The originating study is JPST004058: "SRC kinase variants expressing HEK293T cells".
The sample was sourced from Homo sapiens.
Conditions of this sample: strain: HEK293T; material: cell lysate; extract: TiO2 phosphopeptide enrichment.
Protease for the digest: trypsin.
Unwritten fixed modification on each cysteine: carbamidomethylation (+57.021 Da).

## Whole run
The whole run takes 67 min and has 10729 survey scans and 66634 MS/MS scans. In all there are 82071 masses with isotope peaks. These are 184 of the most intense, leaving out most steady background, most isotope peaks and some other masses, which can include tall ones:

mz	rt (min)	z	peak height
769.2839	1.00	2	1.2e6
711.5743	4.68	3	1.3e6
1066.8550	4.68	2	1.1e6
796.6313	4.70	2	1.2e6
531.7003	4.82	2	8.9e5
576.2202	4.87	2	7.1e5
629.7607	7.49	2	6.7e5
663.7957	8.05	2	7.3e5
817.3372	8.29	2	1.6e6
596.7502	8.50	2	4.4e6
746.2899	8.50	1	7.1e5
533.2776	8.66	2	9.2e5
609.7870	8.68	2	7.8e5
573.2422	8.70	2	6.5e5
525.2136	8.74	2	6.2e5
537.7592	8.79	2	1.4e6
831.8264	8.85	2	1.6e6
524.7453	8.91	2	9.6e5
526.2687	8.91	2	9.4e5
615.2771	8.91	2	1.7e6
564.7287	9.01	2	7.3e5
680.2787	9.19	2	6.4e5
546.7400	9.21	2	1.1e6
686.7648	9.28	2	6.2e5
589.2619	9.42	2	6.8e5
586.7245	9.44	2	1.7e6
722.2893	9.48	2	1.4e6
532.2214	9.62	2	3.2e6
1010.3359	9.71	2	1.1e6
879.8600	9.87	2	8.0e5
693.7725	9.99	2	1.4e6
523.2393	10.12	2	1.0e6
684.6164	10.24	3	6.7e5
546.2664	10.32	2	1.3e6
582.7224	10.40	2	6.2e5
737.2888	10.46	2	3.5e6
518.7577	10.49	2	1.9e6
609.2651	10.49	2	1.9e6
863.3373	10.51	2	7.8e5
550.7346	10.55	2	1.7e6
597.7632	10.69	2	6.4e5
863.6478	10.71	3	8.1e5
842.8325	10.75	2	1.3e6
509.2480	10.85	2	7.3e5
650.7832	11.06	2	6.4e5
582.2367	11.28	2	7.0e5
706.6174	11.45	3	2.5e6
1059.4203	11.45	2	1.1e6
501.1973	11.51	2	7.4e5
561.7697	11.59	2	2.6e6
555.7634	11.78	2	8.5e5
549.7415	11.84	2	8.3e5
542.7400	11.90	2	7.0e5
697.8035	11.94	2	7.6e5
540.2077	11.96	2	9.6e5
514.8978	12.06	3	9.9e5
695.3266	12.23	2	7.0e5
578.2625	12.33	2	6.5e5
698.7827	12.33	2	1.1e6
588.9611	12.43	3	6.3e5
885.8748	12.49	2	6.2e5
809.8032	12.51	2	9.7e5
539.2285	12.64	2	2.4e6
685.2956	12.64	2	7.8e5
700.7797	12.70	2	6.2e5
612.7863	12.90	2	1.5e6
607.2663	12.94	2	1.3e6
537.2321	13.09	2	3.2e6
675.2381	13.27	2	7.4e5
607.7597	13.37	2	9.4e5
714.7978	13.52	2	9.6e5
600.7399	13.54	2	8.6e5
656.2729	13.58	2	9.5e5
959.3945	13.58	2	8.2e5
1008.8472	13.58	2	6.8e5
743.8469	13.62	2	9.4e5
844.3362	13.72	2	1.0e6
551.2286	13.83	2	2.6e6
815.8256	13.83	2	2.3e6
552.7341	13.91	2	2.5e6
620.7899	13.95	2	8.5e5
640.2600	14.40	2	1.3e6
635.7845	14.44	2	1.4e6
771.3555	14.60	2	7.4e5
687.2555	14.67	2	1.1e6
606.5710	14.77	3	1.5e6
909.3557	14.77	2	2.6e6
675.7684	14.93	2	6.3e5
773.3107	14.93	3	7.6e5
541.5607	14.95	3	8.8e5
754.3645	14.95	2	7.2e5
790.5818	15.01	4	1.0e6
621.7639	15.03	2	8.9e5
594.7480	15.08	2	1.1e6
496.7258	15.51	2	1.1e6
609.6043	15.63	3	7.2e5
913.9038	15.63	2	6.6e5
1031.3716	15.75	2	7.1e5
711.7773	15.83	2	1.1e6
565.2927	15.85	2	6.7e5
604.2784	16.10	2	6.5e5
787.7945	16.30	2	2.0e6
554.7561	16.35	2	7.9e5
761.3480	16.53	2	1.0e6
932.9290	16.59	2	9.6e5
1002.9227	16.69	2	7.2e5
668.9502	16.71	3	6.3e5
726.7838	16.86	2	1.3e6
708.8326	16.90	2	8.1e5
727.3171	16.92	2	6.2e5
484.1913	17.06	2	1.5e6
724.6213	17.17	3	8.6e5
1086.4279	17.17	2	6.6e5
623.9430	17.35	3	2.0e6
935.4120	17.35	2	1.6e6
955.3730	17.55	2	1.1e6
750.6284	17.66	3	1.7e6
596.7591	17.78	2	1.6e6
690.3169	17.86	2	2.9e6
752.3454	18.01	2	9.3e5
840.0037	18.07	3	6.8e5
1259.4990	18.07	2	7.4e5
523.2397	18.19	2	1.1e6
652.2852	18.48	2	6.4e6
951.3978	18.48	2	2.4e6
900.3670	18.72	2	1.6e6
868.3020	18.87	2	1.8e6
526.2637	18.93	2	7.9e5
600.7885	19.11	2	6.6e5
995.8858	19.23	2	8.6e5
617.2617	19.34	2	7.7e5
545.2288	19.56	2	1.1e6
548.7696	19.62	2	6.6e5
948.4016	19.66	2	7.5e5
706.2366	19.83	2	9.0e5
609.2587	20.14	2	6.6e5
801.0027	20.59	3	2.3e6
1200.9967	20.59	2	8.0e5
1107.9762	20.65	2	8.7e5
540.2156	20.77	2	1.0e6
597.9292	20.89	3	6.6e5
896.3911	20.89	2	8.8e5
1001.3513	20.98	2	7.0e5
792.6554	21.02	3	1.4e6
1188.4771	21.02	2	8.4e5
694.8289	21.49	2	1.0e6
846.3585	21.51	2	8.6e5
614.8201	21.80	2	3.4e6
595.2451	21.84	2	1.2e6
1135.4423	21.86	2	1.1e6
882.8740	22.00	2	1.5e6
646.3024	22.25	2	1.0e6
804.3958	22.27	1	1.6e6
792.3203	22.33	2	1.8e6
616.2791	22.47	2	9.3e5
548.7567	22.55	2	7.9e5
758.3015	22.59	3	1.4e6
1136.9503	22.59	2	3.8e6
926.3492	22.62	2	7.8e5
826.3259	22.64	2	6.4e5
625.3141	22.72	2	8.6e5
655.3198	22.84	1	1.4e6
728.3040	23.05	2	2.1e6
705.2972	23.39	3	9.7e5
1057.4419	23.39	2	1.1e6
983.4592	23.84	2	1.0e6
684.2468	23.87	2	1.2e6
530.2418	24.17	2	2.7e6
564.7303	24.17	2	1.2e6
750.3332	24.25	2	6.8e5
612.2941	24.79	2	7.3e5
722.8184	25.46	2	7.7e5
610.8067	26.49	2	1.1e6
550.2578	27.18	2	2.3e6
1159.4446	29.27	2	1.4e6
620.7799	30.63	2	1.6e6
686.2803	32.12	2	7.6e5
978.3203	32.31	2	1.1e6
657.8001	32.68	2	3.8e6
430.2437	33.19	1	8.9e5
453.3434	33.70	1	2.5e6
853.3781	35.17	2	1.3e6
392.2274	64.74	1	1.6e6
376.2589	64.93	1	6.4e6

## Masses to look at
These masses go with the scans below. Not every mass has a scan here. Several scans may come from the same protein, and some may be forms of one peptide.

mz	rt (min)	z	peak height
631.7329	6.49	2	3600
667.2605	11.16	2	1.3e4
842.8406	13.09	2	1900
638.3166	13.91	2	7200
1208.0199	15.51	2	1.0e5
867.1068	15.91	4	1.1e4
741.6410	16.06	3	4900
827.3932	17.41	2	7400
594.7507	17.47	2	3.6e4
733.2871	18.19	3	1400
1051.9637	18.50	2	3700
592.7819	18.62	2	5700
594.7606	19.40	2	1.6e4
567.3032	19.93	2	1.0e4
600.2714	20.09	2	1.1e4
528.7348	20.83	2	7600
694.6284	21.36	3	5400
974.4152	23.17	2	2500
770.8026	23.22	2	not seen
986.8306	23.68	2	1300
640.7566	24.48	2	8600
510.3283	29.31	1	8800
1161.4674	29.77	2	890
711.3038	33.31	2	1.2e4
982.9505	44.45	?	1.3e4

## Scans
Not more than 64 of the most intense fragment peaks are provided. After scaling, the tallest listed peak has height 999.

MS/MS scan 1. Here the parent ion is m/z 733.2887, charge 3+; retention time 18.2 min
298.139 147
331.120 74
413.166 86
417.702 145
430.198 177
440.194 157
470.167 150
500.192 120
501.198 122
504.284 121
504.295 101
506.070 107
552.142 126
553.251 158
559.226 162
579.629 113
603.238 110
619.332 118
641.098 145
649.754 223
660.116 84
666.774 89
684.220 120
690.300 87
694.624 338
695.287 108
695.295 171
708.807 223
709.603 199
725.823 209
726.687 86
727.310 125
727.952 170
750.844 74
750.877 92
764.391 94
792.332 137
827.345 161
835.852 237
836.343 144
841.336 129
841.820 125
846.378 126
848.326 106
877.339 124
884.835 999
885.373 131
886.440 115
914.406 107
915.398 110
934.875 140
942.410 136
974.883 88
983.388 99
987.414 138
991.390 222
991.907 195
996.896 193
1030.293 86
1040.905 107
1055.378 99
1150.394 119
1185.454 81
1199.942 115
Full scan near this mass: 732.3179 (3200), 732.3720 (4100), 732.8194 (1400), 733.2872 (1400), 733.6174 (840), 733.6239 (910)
Peaks accounted for: 504.284 [y4]; 417.702 [y7^2]; 841.336 [y14^2]; 884.835 [y15^2]; 991.390 [y17^2]; 331.120 [b3]; 430.198 [b4]; 1185.454 [y10-H2O]; 553.251 [y10-H3PO4^2]; 792.332 [y14-H3PO4^2]; 835.852 [y15-H3PO4^2]; 885.373 [y16-H3PO4^2]; 942.410 [y17-H3PO4^2]; 413.166 [b4-NH3]; 500.192 [b5-NH3]; 848.326 [b8-H2O]
Candidate: TDNVSDFSES[Phospho]SDSENSNKR [very low, 30%] or TDNVSDFSESS[Phospho]DSENSNKR [very low, 30%] or TDNVSDFSESSDS[Phospho]ENSNKR [very low, 15%] or TDNVSDFSESSDSENS[Phospho]NKR [very low, 5%]
The doubt is over which residue is modified.
Protein: Probable JmjC domain-containing histone demethylation protein 2C (JMJD1C, Q15652)

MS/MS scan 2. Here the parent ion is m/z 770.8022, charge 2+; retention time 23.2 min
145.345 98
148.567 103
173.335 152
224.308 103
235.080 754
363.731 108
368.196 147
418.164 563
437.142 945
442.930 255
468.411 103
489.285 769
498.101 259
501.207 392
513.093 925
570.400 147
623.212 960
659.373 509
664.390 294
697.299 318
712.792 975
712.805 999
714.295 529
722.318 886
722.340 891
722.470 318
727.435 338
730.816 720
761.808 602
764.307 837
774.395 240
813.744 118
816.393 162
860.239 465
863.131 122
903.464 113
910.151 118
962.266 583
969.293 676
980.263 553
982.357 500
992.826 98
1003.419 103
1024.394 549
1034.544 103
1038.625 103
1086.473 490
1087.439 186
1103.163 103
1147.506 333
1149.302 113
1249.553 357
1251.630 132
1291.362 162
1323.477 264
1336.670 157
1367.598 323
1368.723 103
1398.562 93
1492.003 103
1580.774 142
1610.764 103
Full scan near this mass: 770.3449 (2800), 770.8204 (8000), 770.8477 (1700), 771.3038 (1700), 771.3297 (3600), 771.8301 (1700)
Peaks accounted for: 980.263 [b8]; 1323.477 [b11]; 235.080 [b2-H2O]; 437.142 [b4-H3PO4]; 962.266 [b8-H2O]; 761.808 [p-H2O^2]
Candidate: DHS[Phospho]DSDDQMLVAK [moderate, 70%] or DHSDS[Phospho]DDQMLVAK [very low, 15%]
The doubt is over which residue is modified.
Protein: G patch domain-containing protein 2 (GPATCH2, Q9NW75)

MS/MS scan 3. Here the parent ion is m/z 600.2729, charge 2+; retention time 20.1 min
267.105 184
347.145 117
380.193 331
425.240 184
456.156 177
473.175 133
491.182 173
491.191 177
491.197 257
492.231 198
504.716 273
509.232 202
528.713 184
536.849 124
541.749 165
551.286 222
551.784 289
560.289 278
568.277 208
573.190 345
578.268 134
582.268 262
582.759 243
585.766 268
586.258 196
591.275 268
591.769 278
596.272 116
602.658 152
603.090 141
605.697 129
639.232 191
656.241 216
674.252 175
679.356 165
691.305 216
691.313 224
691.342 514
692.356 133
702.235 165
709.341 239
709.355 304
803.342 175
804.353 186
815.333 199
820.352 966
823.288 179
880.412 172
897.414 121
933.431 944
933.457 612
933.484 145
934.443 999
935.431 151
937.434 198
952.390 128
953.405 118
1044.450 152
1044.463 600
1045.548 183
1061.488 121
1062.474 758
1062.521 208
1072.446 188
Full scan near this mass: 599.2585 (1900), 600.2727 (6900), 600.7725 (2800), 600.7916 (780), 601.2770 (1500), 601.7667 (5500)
Peaks accounted for: 491.191 [y3]; 691.305 [y5]; 820.352 [y6]; 933.431 [y7]; 1062.474 [y8]; 267.105 [b2]; 380.193 [b3]; 509.232 [b4]; 596.272 [b5]; 709.355 [b6]; 952.390 [b7]; 473.175 [y3-H2O]; 586.258 [y4-H2O]; 1044.463 [y8-H2O]; 578.268 [b5-H2O]; 691.342 [b6-H2O]; 551.286 [p-H3PO4^2]; 591.275 [p-H2O^2]; 551.784 [p-H3PO4^2+i]
Candidate: HEIESLY[Phospho]TK [very high, 99%]
Protein: Serine/threonine-protein kinase WNK1 (WNK1, Q9H4A3)

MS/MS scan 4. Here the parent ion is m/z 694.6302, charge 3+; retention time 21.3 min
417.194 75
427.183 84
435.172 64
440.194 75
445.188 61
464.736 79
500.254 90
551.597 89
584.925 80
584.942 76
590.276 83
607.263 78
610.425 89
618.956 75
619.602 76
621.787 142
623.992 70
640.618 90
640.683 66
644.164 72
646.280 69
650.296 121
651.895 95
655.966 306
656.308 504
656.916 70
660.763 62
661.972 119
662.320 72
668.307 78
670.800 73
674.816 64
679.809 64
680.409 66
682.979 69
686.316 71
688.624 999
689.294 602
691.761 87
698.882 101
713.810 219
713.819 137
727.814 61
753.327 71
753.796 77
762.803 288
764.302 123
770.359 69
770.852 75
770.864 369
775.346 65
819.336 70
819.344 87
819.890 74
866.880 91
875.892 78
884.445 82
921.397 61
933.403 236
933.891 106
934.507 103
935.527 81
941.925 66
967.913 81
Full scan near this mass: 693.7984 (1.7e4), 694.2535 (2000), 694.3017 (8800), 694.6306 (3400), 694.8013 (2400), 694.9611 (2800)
Peaks accounted for: 621.787 [y10^2]; 762.803 [y12^2]; 819.344 [y13^2]; 875.892 [y14^2]; 933.403 [y15^2]; 445.188 [b4]; 670.800 [y11-NH3^2]; 713.810 [y12-H3PO4^2]; 753.796 [y12-H2O^2]; 770.359 [y13-H3PO4^2]; 866.880 [y14-H2O^2]; 967.913 [y16-H2O^2]; 427.183 [b4-H2O]; 819.336 [b14-H3PO4^2]; 661.972 [p-H3PO4^3]; 688.624 [p-H2O^3]
Candidate: ESDILS[Phospho]DEDDDHRQTVK [high, 90%]
Protein: Rho guanine nucleotide exchange factor TIAM2 (TIAM2, Q8IVF5)

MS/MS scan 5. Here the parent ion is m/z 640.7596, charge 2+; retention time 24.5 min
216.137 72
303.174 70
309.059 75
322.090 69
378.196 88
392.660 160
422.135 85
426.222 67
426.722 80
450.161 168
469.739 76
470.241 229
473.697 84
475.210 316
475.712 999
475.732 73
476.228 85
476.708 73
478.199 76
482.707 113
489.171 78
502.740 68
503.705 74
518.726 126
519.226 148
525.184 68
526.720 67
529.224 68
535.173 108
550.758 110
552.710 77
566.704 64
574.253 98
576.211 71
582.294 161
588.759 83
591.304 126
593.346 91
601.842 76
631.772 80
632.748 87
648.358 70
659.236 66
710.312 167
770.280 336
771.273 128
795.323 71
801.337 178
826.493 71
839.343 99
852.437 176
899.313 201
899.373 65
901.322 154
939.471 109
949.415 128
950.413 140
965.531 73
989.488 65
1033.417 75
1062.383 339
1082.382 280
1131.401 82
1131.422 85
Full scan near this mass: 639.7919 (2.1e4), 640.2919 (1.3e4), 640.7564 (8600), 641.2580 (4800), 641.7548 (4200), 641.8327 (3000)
Peaks accounted for: 216.137 [b2]; 770.280 [b7]; 899.313 [b8]; 450.161 [b8^2]; 1062.383 [b9]; 801.337 [b8-H3PO4]; 482.707 [b9-H3PO4^2]; 1131.401 [b10-H2O]; 566.704 [b10-NH3^2]
Candidate: KSDSS[Phospho]GQEYSL [low, 45%] or KSDS[Phospho]SGQEYSL [low, 40%] or KS[Phospho]DSSGQEYSL [very low, 5%]
The doubt is over which residue is modified.
Protein: BTB/POZ domain-containing protein KCTD3 (KCTD3, Q9Y597)

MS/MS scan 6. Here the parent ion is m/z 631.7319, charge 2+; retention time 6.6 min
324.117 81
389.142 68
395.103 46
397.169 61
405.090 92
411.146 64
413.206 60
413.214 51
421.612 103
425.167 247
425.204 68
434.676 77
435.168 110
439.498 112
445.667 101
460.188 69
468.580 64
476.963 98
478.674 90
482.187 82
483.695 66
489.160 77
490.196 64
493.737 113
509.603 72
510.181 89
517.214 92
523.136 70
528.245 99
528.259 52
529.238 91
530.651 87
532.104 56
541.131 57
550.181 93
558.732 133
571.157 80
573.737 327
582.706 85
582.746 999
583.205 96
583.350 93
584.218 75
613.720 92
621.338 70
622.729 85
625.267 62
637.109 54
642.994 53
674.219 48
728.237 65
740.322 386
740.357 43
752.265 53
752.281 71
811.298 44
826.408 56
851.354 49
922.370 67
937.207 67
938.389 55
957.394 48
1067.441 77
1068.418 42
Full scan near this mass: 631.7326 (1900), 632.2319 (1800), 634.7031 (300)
Peaks accounted for: 413.214 [y3]; 528.245 [y4]; 740.322 [y6]; 583.205 [y9^2]; 523.136 [b4]; 625.267 [y5-H2O]; 851.354 [y7-H2O]; 938.389 [y8-H3PO4]; 1067.441 [y9-H3PO4]; 425.167 [b4-H3PO4]; 752.281 [b7-H3PO4]; 582.746 [p-H3PO4^2]; 622.729 [p-H2O^2]
Candidate: PES[Phospho]EPDDHEK [very high, 99%]
Protein: Intron Large complex component GCFC2 (GCFC2, P16383)

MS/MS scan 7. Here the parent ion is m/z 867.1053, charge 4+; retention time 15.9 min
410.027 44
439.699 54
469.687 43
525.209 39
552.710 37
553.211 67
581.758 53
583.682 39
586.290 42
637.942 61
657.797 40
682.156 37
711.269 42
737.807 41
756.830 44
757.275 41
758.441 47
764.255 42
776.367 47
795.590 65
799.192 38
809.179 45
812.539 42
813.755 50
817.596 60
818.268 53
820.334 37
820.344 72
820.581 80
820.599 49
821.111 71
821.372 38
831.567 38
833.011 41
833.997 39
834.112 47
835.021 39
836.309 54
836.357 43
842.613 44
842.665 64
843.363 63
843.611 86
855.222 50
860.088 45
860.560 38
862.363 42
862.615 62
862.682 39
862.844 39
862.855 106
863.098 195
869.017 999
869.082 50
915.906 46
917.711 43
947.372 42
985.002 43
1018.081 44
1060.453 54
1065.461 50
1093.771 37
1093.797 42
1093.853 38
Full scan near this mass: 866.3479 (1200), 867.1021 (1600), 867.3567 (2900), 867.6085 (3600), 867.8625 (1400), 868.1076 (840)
Peaks accounted for: 586.290 [y11^2]; 552.710 [b9^2]; 711.269 [b12^2]; 947.372 [b16^2]; 836.309 [b21^3]; 842.613 [p-H3PO4^4]; 862.615 [p-H2O^4]; 862.844 [p-NH3^4]
Candidate: ST[Phospho]PEDHRNSSTETDQQPHS[Phospho]PDSSSSVHSIR [very low, 20%] or S[Phospho]TPEDHRNSSTETDQQPHS[Phospho]PDSSSSVHSIR [very low, 10%] or STPEDHRNS[Phospho]STETDQQPHS[Phospho]PDSSSSVHSIR [very low, 5%]
The doubt is over which residue is modified.
Protein: Protein Jade-3 (JADE3, Q92613), if the peptide is right

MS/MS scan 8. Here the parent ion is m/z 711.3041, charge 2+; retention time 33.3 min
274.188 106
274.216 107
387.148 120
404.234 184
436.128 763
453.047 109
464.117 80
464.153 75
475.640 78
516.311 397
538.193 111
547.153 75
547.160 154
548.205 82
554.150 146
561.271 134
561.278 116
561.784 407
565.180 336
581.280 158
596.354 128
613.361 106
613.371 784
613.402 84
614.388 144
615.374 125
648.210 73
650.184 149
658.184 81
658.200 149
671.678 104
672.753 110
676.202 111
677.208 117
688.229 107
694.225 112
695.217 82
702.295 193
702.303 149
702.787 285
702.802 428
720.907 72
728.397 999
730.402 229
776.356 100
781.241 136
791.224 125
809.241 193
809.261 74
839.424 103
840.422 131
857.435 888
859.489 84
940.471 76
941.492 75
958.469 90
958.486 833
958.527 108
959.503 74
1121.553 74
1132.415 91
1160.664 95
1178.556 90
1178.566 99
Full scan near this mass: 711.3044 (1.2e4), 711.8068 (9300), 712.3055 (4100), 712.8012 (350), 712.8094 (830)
Peaks accounted for: 274.188 [y2]; 516.311 [y4]; 613.371 [y5]; 728.397 [y6]; 857.435 [y7]; 958.486 [y8]; 1121.553 [y9]; 561.278 [y9^2]; 1178.566 [y10]; 464.117 [b3]; 565.180 [b4]; 694.225 [b5]; 809.241 [b6]; 839.424 [y7-H2O]; 840.422 [y7-NH3]; 940.471 [y8-H2O]; 581.280 [y10-NH3^2]; 547.160 [b4-H2O]; 676.202 [b5-H2O]; 791.224 [b6-H2O]; 436.128 [a3]; 781.241 [a6]; 702.295 [p-H2O^2]; 702.787 [p-NH3^2]
Candidate: Y[Phospho]GYTEDPLEVR [very high, 99%]
Protein: Zinc finger protein 638 (ZNF638, Q14966)

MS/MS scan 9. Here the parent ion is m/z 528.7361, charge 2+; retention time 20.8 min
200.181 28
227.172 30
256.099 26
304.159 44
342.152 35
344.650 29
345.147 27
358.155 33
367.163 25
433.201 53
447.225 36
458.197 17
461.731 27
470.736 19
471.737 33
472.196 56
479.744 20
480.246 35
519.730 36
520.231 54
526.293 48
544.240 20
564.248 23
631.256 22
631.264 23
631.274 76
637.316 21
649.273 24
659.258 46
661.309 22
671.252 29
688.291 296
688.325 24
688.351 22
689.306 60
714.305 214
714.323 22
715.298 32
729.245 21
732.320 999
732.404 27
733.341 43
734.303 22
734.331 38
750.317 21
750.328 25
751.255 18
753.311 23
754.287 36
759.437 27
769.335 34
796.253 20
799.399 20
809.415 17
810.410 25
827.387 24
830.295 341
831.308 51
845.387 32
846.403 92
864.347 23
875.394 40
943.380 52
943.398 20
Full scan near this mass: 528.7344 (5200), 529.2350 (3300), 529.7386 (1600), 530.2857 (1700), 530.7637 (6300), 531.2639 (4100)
Peaks accounted for: 304.159 [y2]; 433.201 [y3]; 729.245 [y5]; 830.295 [y6]; 943.380 [y7]; 472.196 [y7^2]; 227.172 [b2]; 753.311 [b6]; 544.240 [y4-H2O]; 631.264 [y5-H3PO4]; 732.320 [y6-H3PO4]; 845.387 [y7-H3PO4]; 526.293 [b5-H3PO4]; 864.347 [b7-H2O]; 479.744 [p-H3PO4^2]; 519.730 [p-H2O^2]; 520.231 [p-NH3^2]
Candidate: LITS[Phospho]EEER [high, 85%] or LIT[Phospho]SEEER [very low, 10%]
The doubt is over which residue is modified.
Protein: TP53-binding protein 1 (TP53BP1, Q12888)

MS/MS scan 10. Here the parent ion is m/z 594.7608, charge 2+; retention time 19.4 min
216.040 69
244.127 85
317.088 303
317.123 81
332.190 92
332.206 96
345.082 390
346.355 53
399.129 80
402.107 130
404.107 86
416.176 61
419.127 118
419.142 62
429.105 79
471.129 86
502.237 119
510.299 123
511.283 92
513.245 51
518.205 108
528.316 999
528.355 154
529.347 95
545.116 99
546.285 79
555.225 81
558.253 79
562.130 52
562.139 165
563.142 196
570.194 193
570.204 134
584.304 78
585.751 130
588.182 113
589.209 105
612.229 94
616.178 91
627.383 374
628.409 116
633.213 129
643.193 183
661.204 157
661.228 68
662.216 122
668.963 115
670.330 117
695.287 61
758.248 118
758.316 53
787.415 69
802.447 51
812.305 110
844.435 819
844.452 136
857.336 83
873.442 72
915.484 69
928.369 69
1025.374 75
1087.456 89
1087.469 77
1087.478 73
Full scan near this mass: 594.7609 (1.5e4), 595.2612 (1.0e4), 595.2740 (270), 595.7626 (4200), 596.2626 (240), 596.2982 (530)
Peaks accounted for: 332.190 [y3]; 528.316 [y5]; 627.383 [y6]; 787.415 [y7]; 844.435 [y8]; 1087.469 [y9]; 345.082 [b2]; 402.107 [b3]; 562.139 [b4]; 661.204 [b5]; 758.248 [b6]; 857.336 [b7]; 928.369 [b8]; 244.127 [y2-NH3]; 511.283 [y5-NH3]; 643.193 [b5-H2O]; 1025.374 [b9-NH3]; 317.088 [a2]; 633.213 [a5]; 585.751 [p-H2O^2]
Candidate: TY[Phospho]GCVPVANK [very high, 99%]
Protein: Sperm-associated antigen 7 (SPAG7, O75391)

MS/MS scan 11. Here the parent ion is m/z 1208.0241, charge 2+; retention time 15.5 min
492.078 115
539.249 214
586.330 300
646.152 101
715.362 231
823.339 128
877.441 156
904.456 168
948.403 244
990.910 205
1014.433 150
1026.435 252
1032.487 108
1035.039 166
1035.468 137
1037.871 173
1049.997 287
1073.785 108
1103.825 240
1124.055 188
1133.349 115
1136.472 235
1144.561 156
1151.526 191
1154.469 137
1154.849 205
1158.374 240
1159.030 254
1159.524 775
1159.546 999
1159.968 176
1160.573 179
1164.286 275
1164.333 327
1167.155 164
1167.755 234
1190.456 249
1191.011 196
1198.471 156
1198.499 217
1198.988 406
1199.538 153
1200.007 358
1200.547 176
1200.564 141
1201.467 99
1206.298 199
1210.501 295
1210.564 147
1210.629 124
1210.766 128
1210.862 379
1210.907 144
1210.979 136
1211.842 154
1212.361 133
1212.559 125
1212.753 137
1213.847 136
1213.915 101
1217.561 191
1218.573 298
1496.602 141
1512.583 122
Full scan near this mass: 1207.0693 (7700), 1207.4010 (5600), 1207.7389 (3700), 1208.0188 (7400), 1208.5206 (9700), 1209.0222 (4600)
Peaks accounted for: 586.330 [y5]; 715.362 [y6]; 1032.487 [y9]; 1217.561 [y11]; 1026.435 [b9]; 1198.471 [b11]; 1512.583 [b14]; 1199.538 [y11-H2O]; 1200.547 [y11-NH3]; 1159.030 [p-H3PO4^2]
Candidate: S[Phospho]TVTGERQSGDGQESTEPVENK [moderate, 65%] or ST[Phospho]VTGERQSGDGQESTEPVENK [very low, 10%] or STVT[Phospho]GERQSGDGQESTEPVENK [very low, 5%] or STVTGERQS[Phospho]GDGQESTEPVENK [very low, 5%]
The doubt is over which residue is modified.
Protein: Protein CASC3 (CASC3, O15234)

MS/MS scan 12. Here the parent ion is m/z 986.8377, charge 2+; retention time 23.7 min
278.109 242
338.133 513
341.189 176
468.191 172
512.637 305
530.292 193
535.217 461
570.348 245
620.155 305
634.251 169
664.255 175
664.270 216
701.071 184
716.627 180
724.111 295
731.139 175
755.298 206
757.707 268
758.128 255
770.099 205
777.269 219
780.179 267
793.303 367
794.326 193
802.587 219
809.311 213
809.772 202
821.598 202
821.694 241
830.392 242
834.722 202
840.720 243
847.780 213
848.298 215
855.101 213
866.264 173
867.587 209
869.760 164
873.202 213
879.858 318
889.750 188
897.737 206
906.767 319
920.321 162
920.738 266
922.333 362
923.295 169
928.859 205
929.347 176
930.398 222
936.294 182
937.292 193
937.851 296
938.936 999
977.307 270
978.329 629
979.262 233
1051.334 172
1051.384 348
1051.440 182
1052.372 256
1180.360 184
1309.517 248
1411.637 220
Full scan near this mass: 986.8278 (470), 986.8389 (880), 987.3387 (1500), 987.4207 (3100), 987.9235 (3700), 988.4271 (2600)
Peaks accounted for: 338.133 [y3]; 1051.334 [y10]; 1180.360 [y11]; 278.109 [b2]; 535.217 [b5]; 664.255 [b6]; 793.303 [b7]; 922.333 [b8]; 1051.384 [b9]; 937.851 [p-H3PO4^2]; 978.329 [p-NH3^2]
Candidate: NYAGEEEEEGS[Phospho]GSSEGFD [low, 55%] or NYAGEEEEEGSGS[Phospho]SEGFD [very low, 20%] or NYAGEEEEEGSGSS[Phospho]EGFD [very low, 5%]
The doubt is over which residue is modified.
Protein: Y-box-binding protein 3 (YBX3, P16989), if the peptide is right

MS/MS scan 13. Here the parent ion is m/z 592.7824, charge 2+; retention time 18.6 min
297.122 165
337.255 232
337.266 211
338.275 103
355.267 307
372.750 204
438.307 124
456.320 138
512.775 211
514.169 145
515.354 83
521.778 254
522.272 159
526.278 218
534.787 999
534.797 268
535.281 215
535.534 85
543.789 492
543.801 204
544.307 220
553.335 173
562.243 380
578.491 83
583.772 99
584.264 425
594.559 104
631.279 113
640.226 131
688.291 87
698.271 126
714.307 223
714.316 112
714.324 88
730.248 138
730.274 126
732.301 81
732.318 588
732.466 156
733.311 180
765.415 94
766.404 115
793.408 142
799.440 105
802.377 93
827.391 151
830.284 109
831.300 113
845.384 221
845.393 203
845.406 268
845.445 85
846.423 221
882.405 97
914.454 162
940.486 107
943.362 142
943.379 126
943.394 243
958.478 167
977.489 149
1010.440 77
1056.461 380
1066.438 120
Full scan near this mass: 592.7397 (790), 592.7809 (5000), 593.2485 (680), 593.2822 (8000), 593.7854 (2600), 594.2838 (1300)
Relative to scan 9, the neutral mass is about 128.09 Da heavier. Shared peaks include scan 9's y6 and y7. Moved by the same mass: that scan's b2 to 355.267 (b3 here).
Peaks accounted for: 562.243 [y4]; 830.284 [y6]; 943.379 [y7]; 1056.461 [y8]; 355.267 [b3]; 456.320 [b4]; 1010.440 [b8]; 631.279 [y5-H3PO4]; 732.318 [y6-H3PO4]; 845.406 [y7-H3PO4]; 958.478 [y8-H3PO4]; 337.255 [b3-H2O]; 438.307 [b4-H2O]; 543.789 [p-H3PO4^2]; 583.772 [p-H2O^2]; 584.264 [p-NH3^2]
Candidate: KLITS[Phospho]EEER [high, 95%]
Protein: TP53-binding protein 1 (TP53BP1, Q12888)

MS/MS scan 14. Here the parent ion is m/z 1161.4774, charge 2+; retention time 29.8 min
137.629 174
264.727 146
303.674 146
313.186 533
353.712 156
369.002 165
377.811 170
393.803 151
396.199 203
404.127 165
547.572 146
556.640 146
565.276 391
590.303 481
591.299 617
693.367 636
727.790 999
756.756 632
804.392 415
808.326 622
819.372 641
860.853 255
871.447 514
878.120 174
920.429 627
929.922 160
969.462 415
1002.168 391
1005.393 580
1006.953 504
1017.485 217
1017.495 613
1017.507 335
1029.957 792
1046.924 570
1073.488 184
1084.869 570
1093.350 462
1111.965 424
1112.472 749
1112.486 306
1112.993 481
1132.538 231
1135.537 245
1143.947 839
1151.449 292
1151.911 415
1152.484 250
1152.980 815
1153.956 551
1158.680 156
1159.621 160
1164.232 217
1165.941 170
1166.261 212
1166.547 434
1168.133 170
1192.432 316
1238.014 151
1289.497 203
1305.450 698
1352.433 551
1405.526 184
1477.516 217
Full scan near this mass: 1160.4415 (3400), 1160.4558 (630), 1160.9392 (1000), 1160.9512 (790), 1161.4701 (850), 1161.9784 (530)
Peaks accounted for: 1305.450 [y11]; 1005.393 [y17^2]; 313.186 [b3]; 590.303 [b5]; 819.372 [b7]; 1017.495 [b9]; 1132.538 [b10]; 1112.486 [p-H3PO4^2]; 1152.484 [p-H2O^2]; 1152.980 [p-NH3^2]; 1112.993 [p-H3PO4^2+i]
Candidate: NVVNYDNVVDTGSET[Phospho]DEEDK [low, 50%] or NVVNYDNVVDTGS[Phospho]ETDEEDK [very low, 30%] or NVVNYDNVVDT[Phospho]GSETDEEDK [very low, 5%]
The doubt is over which residue is modified.
Protein: Zinc finger E-box-binding homeobox 2 (ZEB2, O60315)

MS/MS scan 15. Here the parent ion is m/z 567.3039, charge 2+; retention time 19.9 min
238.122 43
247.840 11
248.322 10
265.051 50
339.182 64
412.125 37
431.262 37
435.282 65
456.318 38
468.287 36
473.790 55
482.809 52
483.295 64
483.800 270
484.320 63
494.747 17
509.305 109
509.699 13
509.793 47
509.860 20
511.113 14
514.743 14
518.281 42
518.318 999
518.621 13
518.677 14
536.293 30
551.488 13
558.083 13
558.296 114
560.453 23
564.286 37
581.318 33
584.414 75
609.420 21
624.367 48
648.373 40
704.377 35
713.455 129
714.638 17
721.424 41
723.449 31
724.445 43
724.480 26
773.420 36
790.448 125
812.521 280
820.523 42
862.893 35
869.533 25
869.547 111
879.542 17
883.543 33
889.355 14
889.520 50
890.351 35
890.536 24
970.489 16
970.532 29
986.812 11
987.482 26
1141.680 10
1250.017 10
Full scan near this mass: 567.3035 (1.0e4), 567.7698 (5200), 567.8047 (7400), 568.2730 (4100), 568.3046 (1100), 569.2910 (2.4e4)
Peaks accounted for: 456.318 [y4]; 584.414 [y5]; 713.455 [y6]; 812.521 [y7]; 869.547 [y8]; 435.282 [y8^2]; 483.800 [y9^2]; 987.482 [b9]; 339.182 [b7-H3PO4^2]; 790.448 [b8-H3PO4]; 889.520 [b9-H3PO4]; 518.318 [p-H3PO4^2]; 558.296 [p-H2O^2]
Candidate: S[Phospho]PGVEKPIVK [very high, 99%]
Protein: Putative Polycomb group protein ASXL2 (ASXL2, Q76L83)

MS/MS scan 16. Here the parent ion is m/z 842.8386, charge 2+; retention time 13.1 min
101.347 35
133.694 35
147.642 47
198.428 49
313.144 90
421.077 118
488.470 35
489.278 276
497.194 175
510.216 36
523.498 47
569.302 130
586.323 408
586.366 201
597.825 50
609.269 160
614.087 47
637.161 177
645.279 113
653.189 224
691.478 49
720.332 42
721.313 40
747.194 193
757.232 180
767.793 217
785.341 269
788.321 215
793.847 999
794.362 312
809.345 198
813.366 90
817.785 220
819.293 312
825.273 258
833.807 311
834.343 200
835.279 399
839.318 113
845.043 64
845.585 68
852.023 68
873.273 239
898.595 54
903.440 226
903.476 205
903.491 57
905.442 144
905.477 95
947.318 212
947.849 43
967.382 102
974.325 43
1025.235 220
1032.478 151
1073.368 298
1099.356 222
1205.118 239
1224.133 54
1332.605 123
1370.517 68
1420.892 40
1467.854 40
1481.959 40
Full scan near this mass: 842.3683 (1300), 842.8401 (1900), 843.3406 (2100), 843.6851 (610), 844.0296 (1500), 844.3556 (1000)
Peaks accounted for: 586.323 [y5]; 903.440 [y8]; 1032.478 [y9]; 1332.605 [y12]; 653.189 [b6]; 1099.356 [b10]; 569.302 [y5-NH3]; 793.847 [p-H3PO4^2]
Candidate: QS[Phospho]GDGQESTEPVENK [high, 90%]
Protein: Protein CASC3 (CASC3, O15234)

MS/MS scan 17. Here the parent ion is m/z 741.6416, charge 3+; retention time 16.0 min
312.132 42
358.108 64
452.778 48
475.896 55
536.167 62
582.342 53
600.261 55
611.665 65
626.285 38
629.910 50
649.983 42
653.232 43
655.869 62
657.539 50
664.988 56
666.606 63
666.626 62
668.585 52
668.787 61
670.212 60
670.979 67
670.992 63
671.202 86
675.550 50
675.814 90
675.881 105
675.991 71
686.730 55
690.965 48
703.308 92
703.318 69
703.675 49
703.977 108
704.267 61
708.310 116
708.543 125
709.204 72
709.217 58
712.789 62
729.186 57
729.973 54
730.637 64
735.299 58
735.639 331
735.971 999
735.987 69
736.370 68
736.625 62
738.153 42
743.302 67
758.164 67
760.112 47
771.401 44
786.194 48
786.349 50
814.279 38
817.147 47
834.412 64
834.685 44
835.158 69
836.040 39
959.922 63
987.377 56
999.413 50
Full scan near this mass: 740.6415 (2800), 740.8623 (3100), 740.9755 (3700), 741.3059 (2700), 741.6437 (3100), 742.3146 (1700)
Peaks accounted for: 834.412 [y8]; 600.261 [y11^2]; 668.787 [y12^2]; 999.413 [y17^2]; 666.606 [y17^3]; 653.232 [b5]; 686.730 [b11-NH3^2]; 735.639 [p-H2O^3]; 735.971 [p-NH3^3]
Candidate: QPPYS[Phospho]PHHS[Phospho]PTPSPHGSPR [very low, 30%] or QPPY[Phospho]SPHHS[Phospho]PTPSPHGSPR [very low, 30%] or QPPY[Phospho]SPHHSPT[Phospho]PSPHGSPR [very low, 10%] or QPPYS[Phospho]PHHSPT[Phospho]PSPHGSPR [very low, 10%]
The doubt is over which residue is modified.
Protein: Nuclear factor of activated T-cells, cytoplasmic 1 (NFATC1, O95644), if the peptide is right

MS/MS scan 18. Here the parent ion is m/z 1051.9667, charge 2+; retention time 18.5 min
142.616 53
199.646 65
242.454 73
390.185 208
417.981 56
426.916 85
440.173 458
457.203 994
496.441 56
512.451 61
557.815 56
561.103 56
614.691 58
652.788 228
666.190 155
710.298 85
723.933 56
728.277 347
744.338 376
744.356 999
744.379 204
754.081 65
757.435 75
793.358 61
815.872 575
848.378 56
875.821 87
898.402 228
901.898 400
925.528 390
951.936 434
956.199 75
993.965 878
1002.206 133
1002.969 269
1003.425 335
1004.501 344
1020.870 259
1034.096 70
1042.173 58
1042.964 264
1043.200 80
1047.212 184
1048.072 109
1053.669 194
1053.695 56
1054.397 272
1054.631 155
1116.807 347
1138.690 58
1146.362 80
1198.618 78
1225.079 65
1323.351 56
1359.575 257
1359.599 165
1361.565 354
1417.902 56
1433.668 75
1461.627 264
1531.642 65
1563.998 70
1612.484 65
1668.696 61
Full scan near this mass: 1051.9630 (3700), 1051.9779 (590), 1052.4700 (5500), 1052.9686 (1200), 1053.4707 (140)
Peaks accounted for: 1003.425 [y9]; 1359.575 [y13]; 1531.642 [y15]; 901.898 [y18^2]; 744.356 [b8]; 1433.668 [y15-H3PO4]; 457.203 [b5-H2O]; 1002.969 [p-H3PO4^2]; 1042.964 [p-H2O^2]
Candidate: SNVSSPATPTASSSSSTT[Phospho]PTR [very low, 20%] or SNVSSPATPTASSSSSTTPT[Phospho]R [very low, 15%] or SNVSSPATPTASSSSS[Phospho]TTPTR [very low, 5%] or SNVSSPATPTASSSSST[Phospho]TPTR [very low, 5%]
The doubt is over which residue is modified.
Protein: TP53-binding protein 1 (TP53BP1, Q12888), if the peptide is right

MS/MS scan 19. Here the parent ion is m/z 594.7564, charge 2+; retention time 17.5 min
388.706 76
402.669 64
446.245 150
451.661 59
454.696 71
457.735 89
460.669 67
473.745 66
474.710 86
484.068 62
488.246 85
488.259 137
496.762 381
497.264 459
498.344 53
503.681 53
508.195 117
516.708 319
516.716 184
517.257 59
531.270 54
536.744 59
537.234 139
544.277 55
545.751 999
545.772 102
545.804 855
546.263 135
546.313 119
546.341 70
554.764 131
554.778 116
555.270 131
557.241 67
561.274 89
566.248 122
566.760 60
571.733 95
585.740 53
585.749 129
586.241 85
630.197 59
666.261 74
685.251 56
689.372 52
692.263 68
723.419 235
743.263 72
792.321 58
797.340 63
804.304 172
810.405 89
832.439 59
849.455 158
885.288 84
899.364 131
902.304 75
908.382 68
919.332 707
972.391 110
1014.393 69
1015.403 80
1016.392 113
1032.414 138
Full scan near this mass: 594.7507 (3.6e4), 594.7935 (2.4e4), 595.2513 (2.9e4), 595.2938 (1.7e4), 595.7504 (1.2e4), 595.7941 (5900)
Peaks accounted for: 446.245 [y3]; 561.274 [y4]; 804.304 [y5]; 919.332 [y6]; 1032.414 [y7]; 516.708 [y7^2]; 566.248 [y8^2]; 743.263 [b6]; 899.364 [b7]; 1014.393 [b8]; 902.304 [y6-NH3]; 451.661 [y6-NH3^2]; 508.195 [y7-NH3^2]; 557.241 [y8-H2O^2]; 545.772 [p-H3PO4^2]; 585.749 [p-H2O^2]; 586.241 [p-NH3^2]; 1015.403 [b8+i]
Candidate: GVIDY[Phospho]DRDR [very high, 99%]
Protein: YLP motif-containing protein 1 (YLPM1, P49750)

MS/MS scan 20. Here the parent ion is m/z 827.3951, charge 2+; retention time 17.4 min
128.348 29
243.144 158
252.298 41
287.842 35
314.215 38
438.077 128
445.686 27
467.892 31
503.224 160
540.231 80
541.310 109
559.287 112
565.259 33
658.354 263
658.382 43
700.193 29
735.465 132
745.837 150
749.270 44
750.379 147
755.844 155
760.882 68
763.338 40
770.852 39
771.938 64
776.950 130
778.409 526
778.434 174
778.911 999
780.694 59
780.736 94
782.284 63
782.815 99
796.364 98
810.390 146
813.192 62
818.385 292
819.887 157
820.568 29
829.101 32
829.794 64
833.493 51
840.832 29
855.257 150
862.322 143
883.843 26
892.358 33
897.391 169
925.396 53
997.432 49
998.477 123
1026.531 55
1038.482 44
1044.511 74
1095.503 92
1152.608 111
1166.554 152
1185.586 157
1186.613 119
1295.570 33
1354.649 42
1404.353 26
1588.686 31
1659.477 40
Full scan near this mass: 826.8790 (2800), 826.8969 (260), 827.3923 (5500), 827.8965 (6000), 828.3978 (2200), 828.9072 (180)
Peaks accounted for: 796.364 [y7]; 925.396 [y8]; 1095.503 [y10]; 1166.554 [y11]; 1354.649 [y13]; 763.338 [y15^2]; 243.144 [b2]; 559.287 [b6]; 658.354 [b7]; 1026.531 [b11-H2O]; 745.837 [b15-NH3^2]; 778.409 [p-H3PO4^2]; 818.385 [p-H2O^2]
Candidate: KNGSTAVAESVAS[Phospho]PQK [high, 85%] or KNGSTAVAES[Phospho]VASPQK [very low, 15%]
The doubt is over which residue is modified.
Protein: TP53-binding protein 1 (TP53BP1, Q12888)

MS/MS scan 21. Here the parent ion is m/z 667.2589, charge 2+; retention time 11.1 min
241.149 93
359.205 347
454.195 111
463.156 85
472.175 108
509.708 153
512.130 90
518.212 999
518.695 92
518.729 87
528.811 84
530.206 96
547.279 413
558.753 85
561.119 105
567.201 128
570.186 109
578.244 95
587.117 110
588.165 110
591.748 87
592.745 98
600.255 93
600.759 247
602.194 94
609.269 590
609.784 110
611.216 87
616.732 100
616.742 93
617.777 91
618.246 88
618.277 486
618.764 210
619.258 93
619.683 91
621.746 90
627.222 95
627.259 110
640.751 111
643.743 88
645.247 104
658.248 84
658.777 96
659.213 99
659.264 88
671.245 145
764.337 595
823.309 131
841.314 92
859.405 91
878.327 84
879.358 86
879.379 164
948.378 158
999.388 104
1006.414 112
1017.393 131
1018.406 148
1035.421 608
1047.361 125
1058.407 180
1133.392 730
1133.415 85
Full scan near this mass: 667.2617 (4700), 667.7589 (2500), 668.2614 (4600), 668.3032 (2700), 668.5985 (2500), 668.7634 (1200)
Peaks accounted for: 359.205 [y3]; 547.279 [y5]; 764.337 [y7]; 879.358 [y8]; 1133.392 [y10]; 567.201 [y10^2]; 616.732 [y11^2]; 570.186 [b5]; 948.378 [y9-H3PO4]; 1035.421 [y10-H3PO4]; 518.212 [y10-H3PO4^2]; 618.277 [p-H3PO4^2]; 658.248 [p-H2O^2]
Candidate: TVSS[Phospho]DGCSTPSR [high, 95%]
Protein: TP53-binding protein 1 (TP53BP1, Q12888)

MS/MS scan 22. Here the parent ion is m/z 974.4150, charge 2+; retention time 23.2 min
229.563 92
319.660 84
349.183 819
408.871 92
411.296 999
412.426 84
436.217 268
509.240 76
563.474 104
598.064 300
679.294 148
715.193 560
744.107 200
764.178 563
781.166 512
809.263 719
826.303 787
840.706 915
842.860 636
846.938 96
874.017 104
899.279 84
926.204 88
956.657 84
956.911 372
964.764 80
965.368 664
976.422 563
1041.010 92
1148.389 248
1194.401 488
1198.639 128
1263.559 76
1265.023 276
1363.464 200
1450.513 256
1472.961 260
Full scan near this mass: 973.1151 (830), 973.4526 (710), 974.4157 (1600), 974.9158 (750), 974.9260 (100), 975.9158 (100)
Peaks accounted for: 349.183 [y3]; 436.217 [y4]; 679.294 [y6]; 1363.464 [y12]; 1450.513 [y13]; 411.296 [b4]
Candidate: VVVISSSEDS[Phospho]DAENSSSR [moderate, 70%] or VVVISSS[Phospho]EDSDAENSSSR [very low, 15%]
The doubt is over which residue is modified.
Protein: Protein PML (PML, P29590)

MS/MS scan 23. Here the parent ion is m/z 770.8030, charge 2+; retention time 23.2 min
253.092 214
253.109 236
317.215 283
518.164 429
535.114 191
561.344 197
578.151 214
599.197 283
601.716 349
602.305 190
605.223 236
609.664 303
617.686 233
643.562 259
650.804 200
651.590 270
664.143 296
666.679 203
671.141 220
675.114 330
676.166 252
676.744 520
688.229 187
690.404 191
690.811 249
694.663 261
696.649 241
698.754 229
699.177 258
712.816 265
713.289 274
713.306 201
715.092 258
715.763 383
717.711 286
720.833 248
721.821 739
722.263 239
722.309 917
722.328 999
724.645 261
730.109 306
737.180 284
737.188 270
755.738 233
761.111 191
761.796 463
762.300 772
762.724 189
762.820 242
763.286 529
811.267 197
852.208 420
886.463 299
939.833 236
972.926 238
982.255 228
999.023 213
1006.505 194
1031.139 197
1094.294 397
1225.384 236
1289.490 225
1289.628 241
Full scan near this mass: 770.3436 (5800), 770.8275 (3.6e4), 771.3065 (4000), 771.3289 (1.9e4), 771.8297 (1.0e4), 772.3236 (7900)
Peaks accounted for: 317.215 [y3]; 561.344 [y5]; 1006.505 [y9]; 713.289 [y12^2]; 253.092 [b2]; 535.114 [b4]; 737.180 [b6]; 852.208 [b7]; 1094.294 [b9-NH3]; 721.821 [p-H3PO4^2]; 761.796 [p-H2O^2]; 762.300 [p-NH3^2]; 722.328 [p-H3PO4^2+i]
Candidate: DHS[Phospho]DSDDQMLVAK [high, 95%]
Protein: G patch domain-containing protein 2 (GPATCH2, Q9NW75)

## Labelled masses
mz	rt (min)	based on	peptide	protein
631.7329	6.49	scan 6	PES[Phospho]EPDDHEK	GCFC2
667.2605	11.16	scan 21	TVSS[Phospho]DGCSTPSR	TP53BP1
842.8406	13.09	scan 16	QS[Phospho]GDGQESTEPVENK	CASC3
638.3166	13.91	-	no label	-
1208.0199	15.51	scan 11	S[Phospho]TVTGERQSGDGQESTEPVENK (site uncertain)	CASC3
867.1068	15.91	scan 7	ST[Phospho]PEDHRNSSTETDQQPHS[Phospho]PDSSSSVHSIR (only a guess)	JADE3, if the peptide is right
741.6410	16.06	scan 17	QPPYS[Phospho]PHHS[Phospho]PTPSPHGSPR (only a guess)	NFATC1, if the peptide is right
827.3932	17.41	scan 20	KNGSTAVAESVAS[Phospho]PQK (site uncertain)	TP53BP1
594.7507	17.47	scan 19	GVIDY[Phospho]DRDR	YLPM1
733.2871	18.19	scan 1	TDNVSDFSES[Phospho]SDSENSNKR (site uncertain)	JMJD1C
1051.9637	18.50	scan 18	SNVSSPATPTASSSSSTT[Phospho]PTR (only a guess)	TP53BP1, if the peptide is right
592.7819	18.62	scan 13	KLITS[Phospho]EEER	TP53BP1
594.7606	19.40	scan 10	TY[Phospho]GCVPVANK	SPAG7
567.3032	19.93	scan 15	S[Phospho]PGVEKPIVK	ASXL2
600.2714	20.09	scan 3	HEIESLY[Phospho]TK	WNK1
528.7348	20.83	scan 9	LITS[Phospho]EEER (site uncertain)	TP53BP1
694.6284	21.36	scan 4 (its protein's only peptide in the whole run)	ESDILS[Phospho]DEDDDHRQTVK	TIAM2 (rests on one peptide)
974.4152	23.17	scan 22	VVVISSSEDS[Phospho]DAENSSSR (site uncertain)	PML
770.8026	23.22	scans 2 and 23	DHS[Phospho]DSDDQMLVAK	GPATCH2
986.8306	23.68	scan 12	NYAGEEEEEGS[Phospho]GSSEGFD (uncertain)	YBX3, if the peptide is right
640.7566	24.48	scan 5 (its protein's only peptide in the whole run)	KSDSS[Phospho]GQEYSL (site uncertain)	KCTD3 (rests on one peptide)
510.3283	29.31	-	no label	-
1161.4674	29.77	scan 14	NVVNYDNVVDTGSET[Phospho]DEEDK (site uncertain)	ZEB2
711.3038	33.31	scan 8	Y[Phospho]GYTEDPLEVR	ZNF638
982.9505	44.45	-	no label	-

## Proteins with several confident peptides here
- Scans 9, 13, 20 and 21: 4 peptides of TP53-binding protein 1 (TP53BP1, Q12888). These scans cover residues 313-324, 1016-1031 and 1669-1677 of its 1972 residues. Scan 18 may belong here too.
- Scans 11 and 16: 2 peptides of Protein CASC3 (CASC3, O15234). These scans cover residues 140-161 of its 703 residues.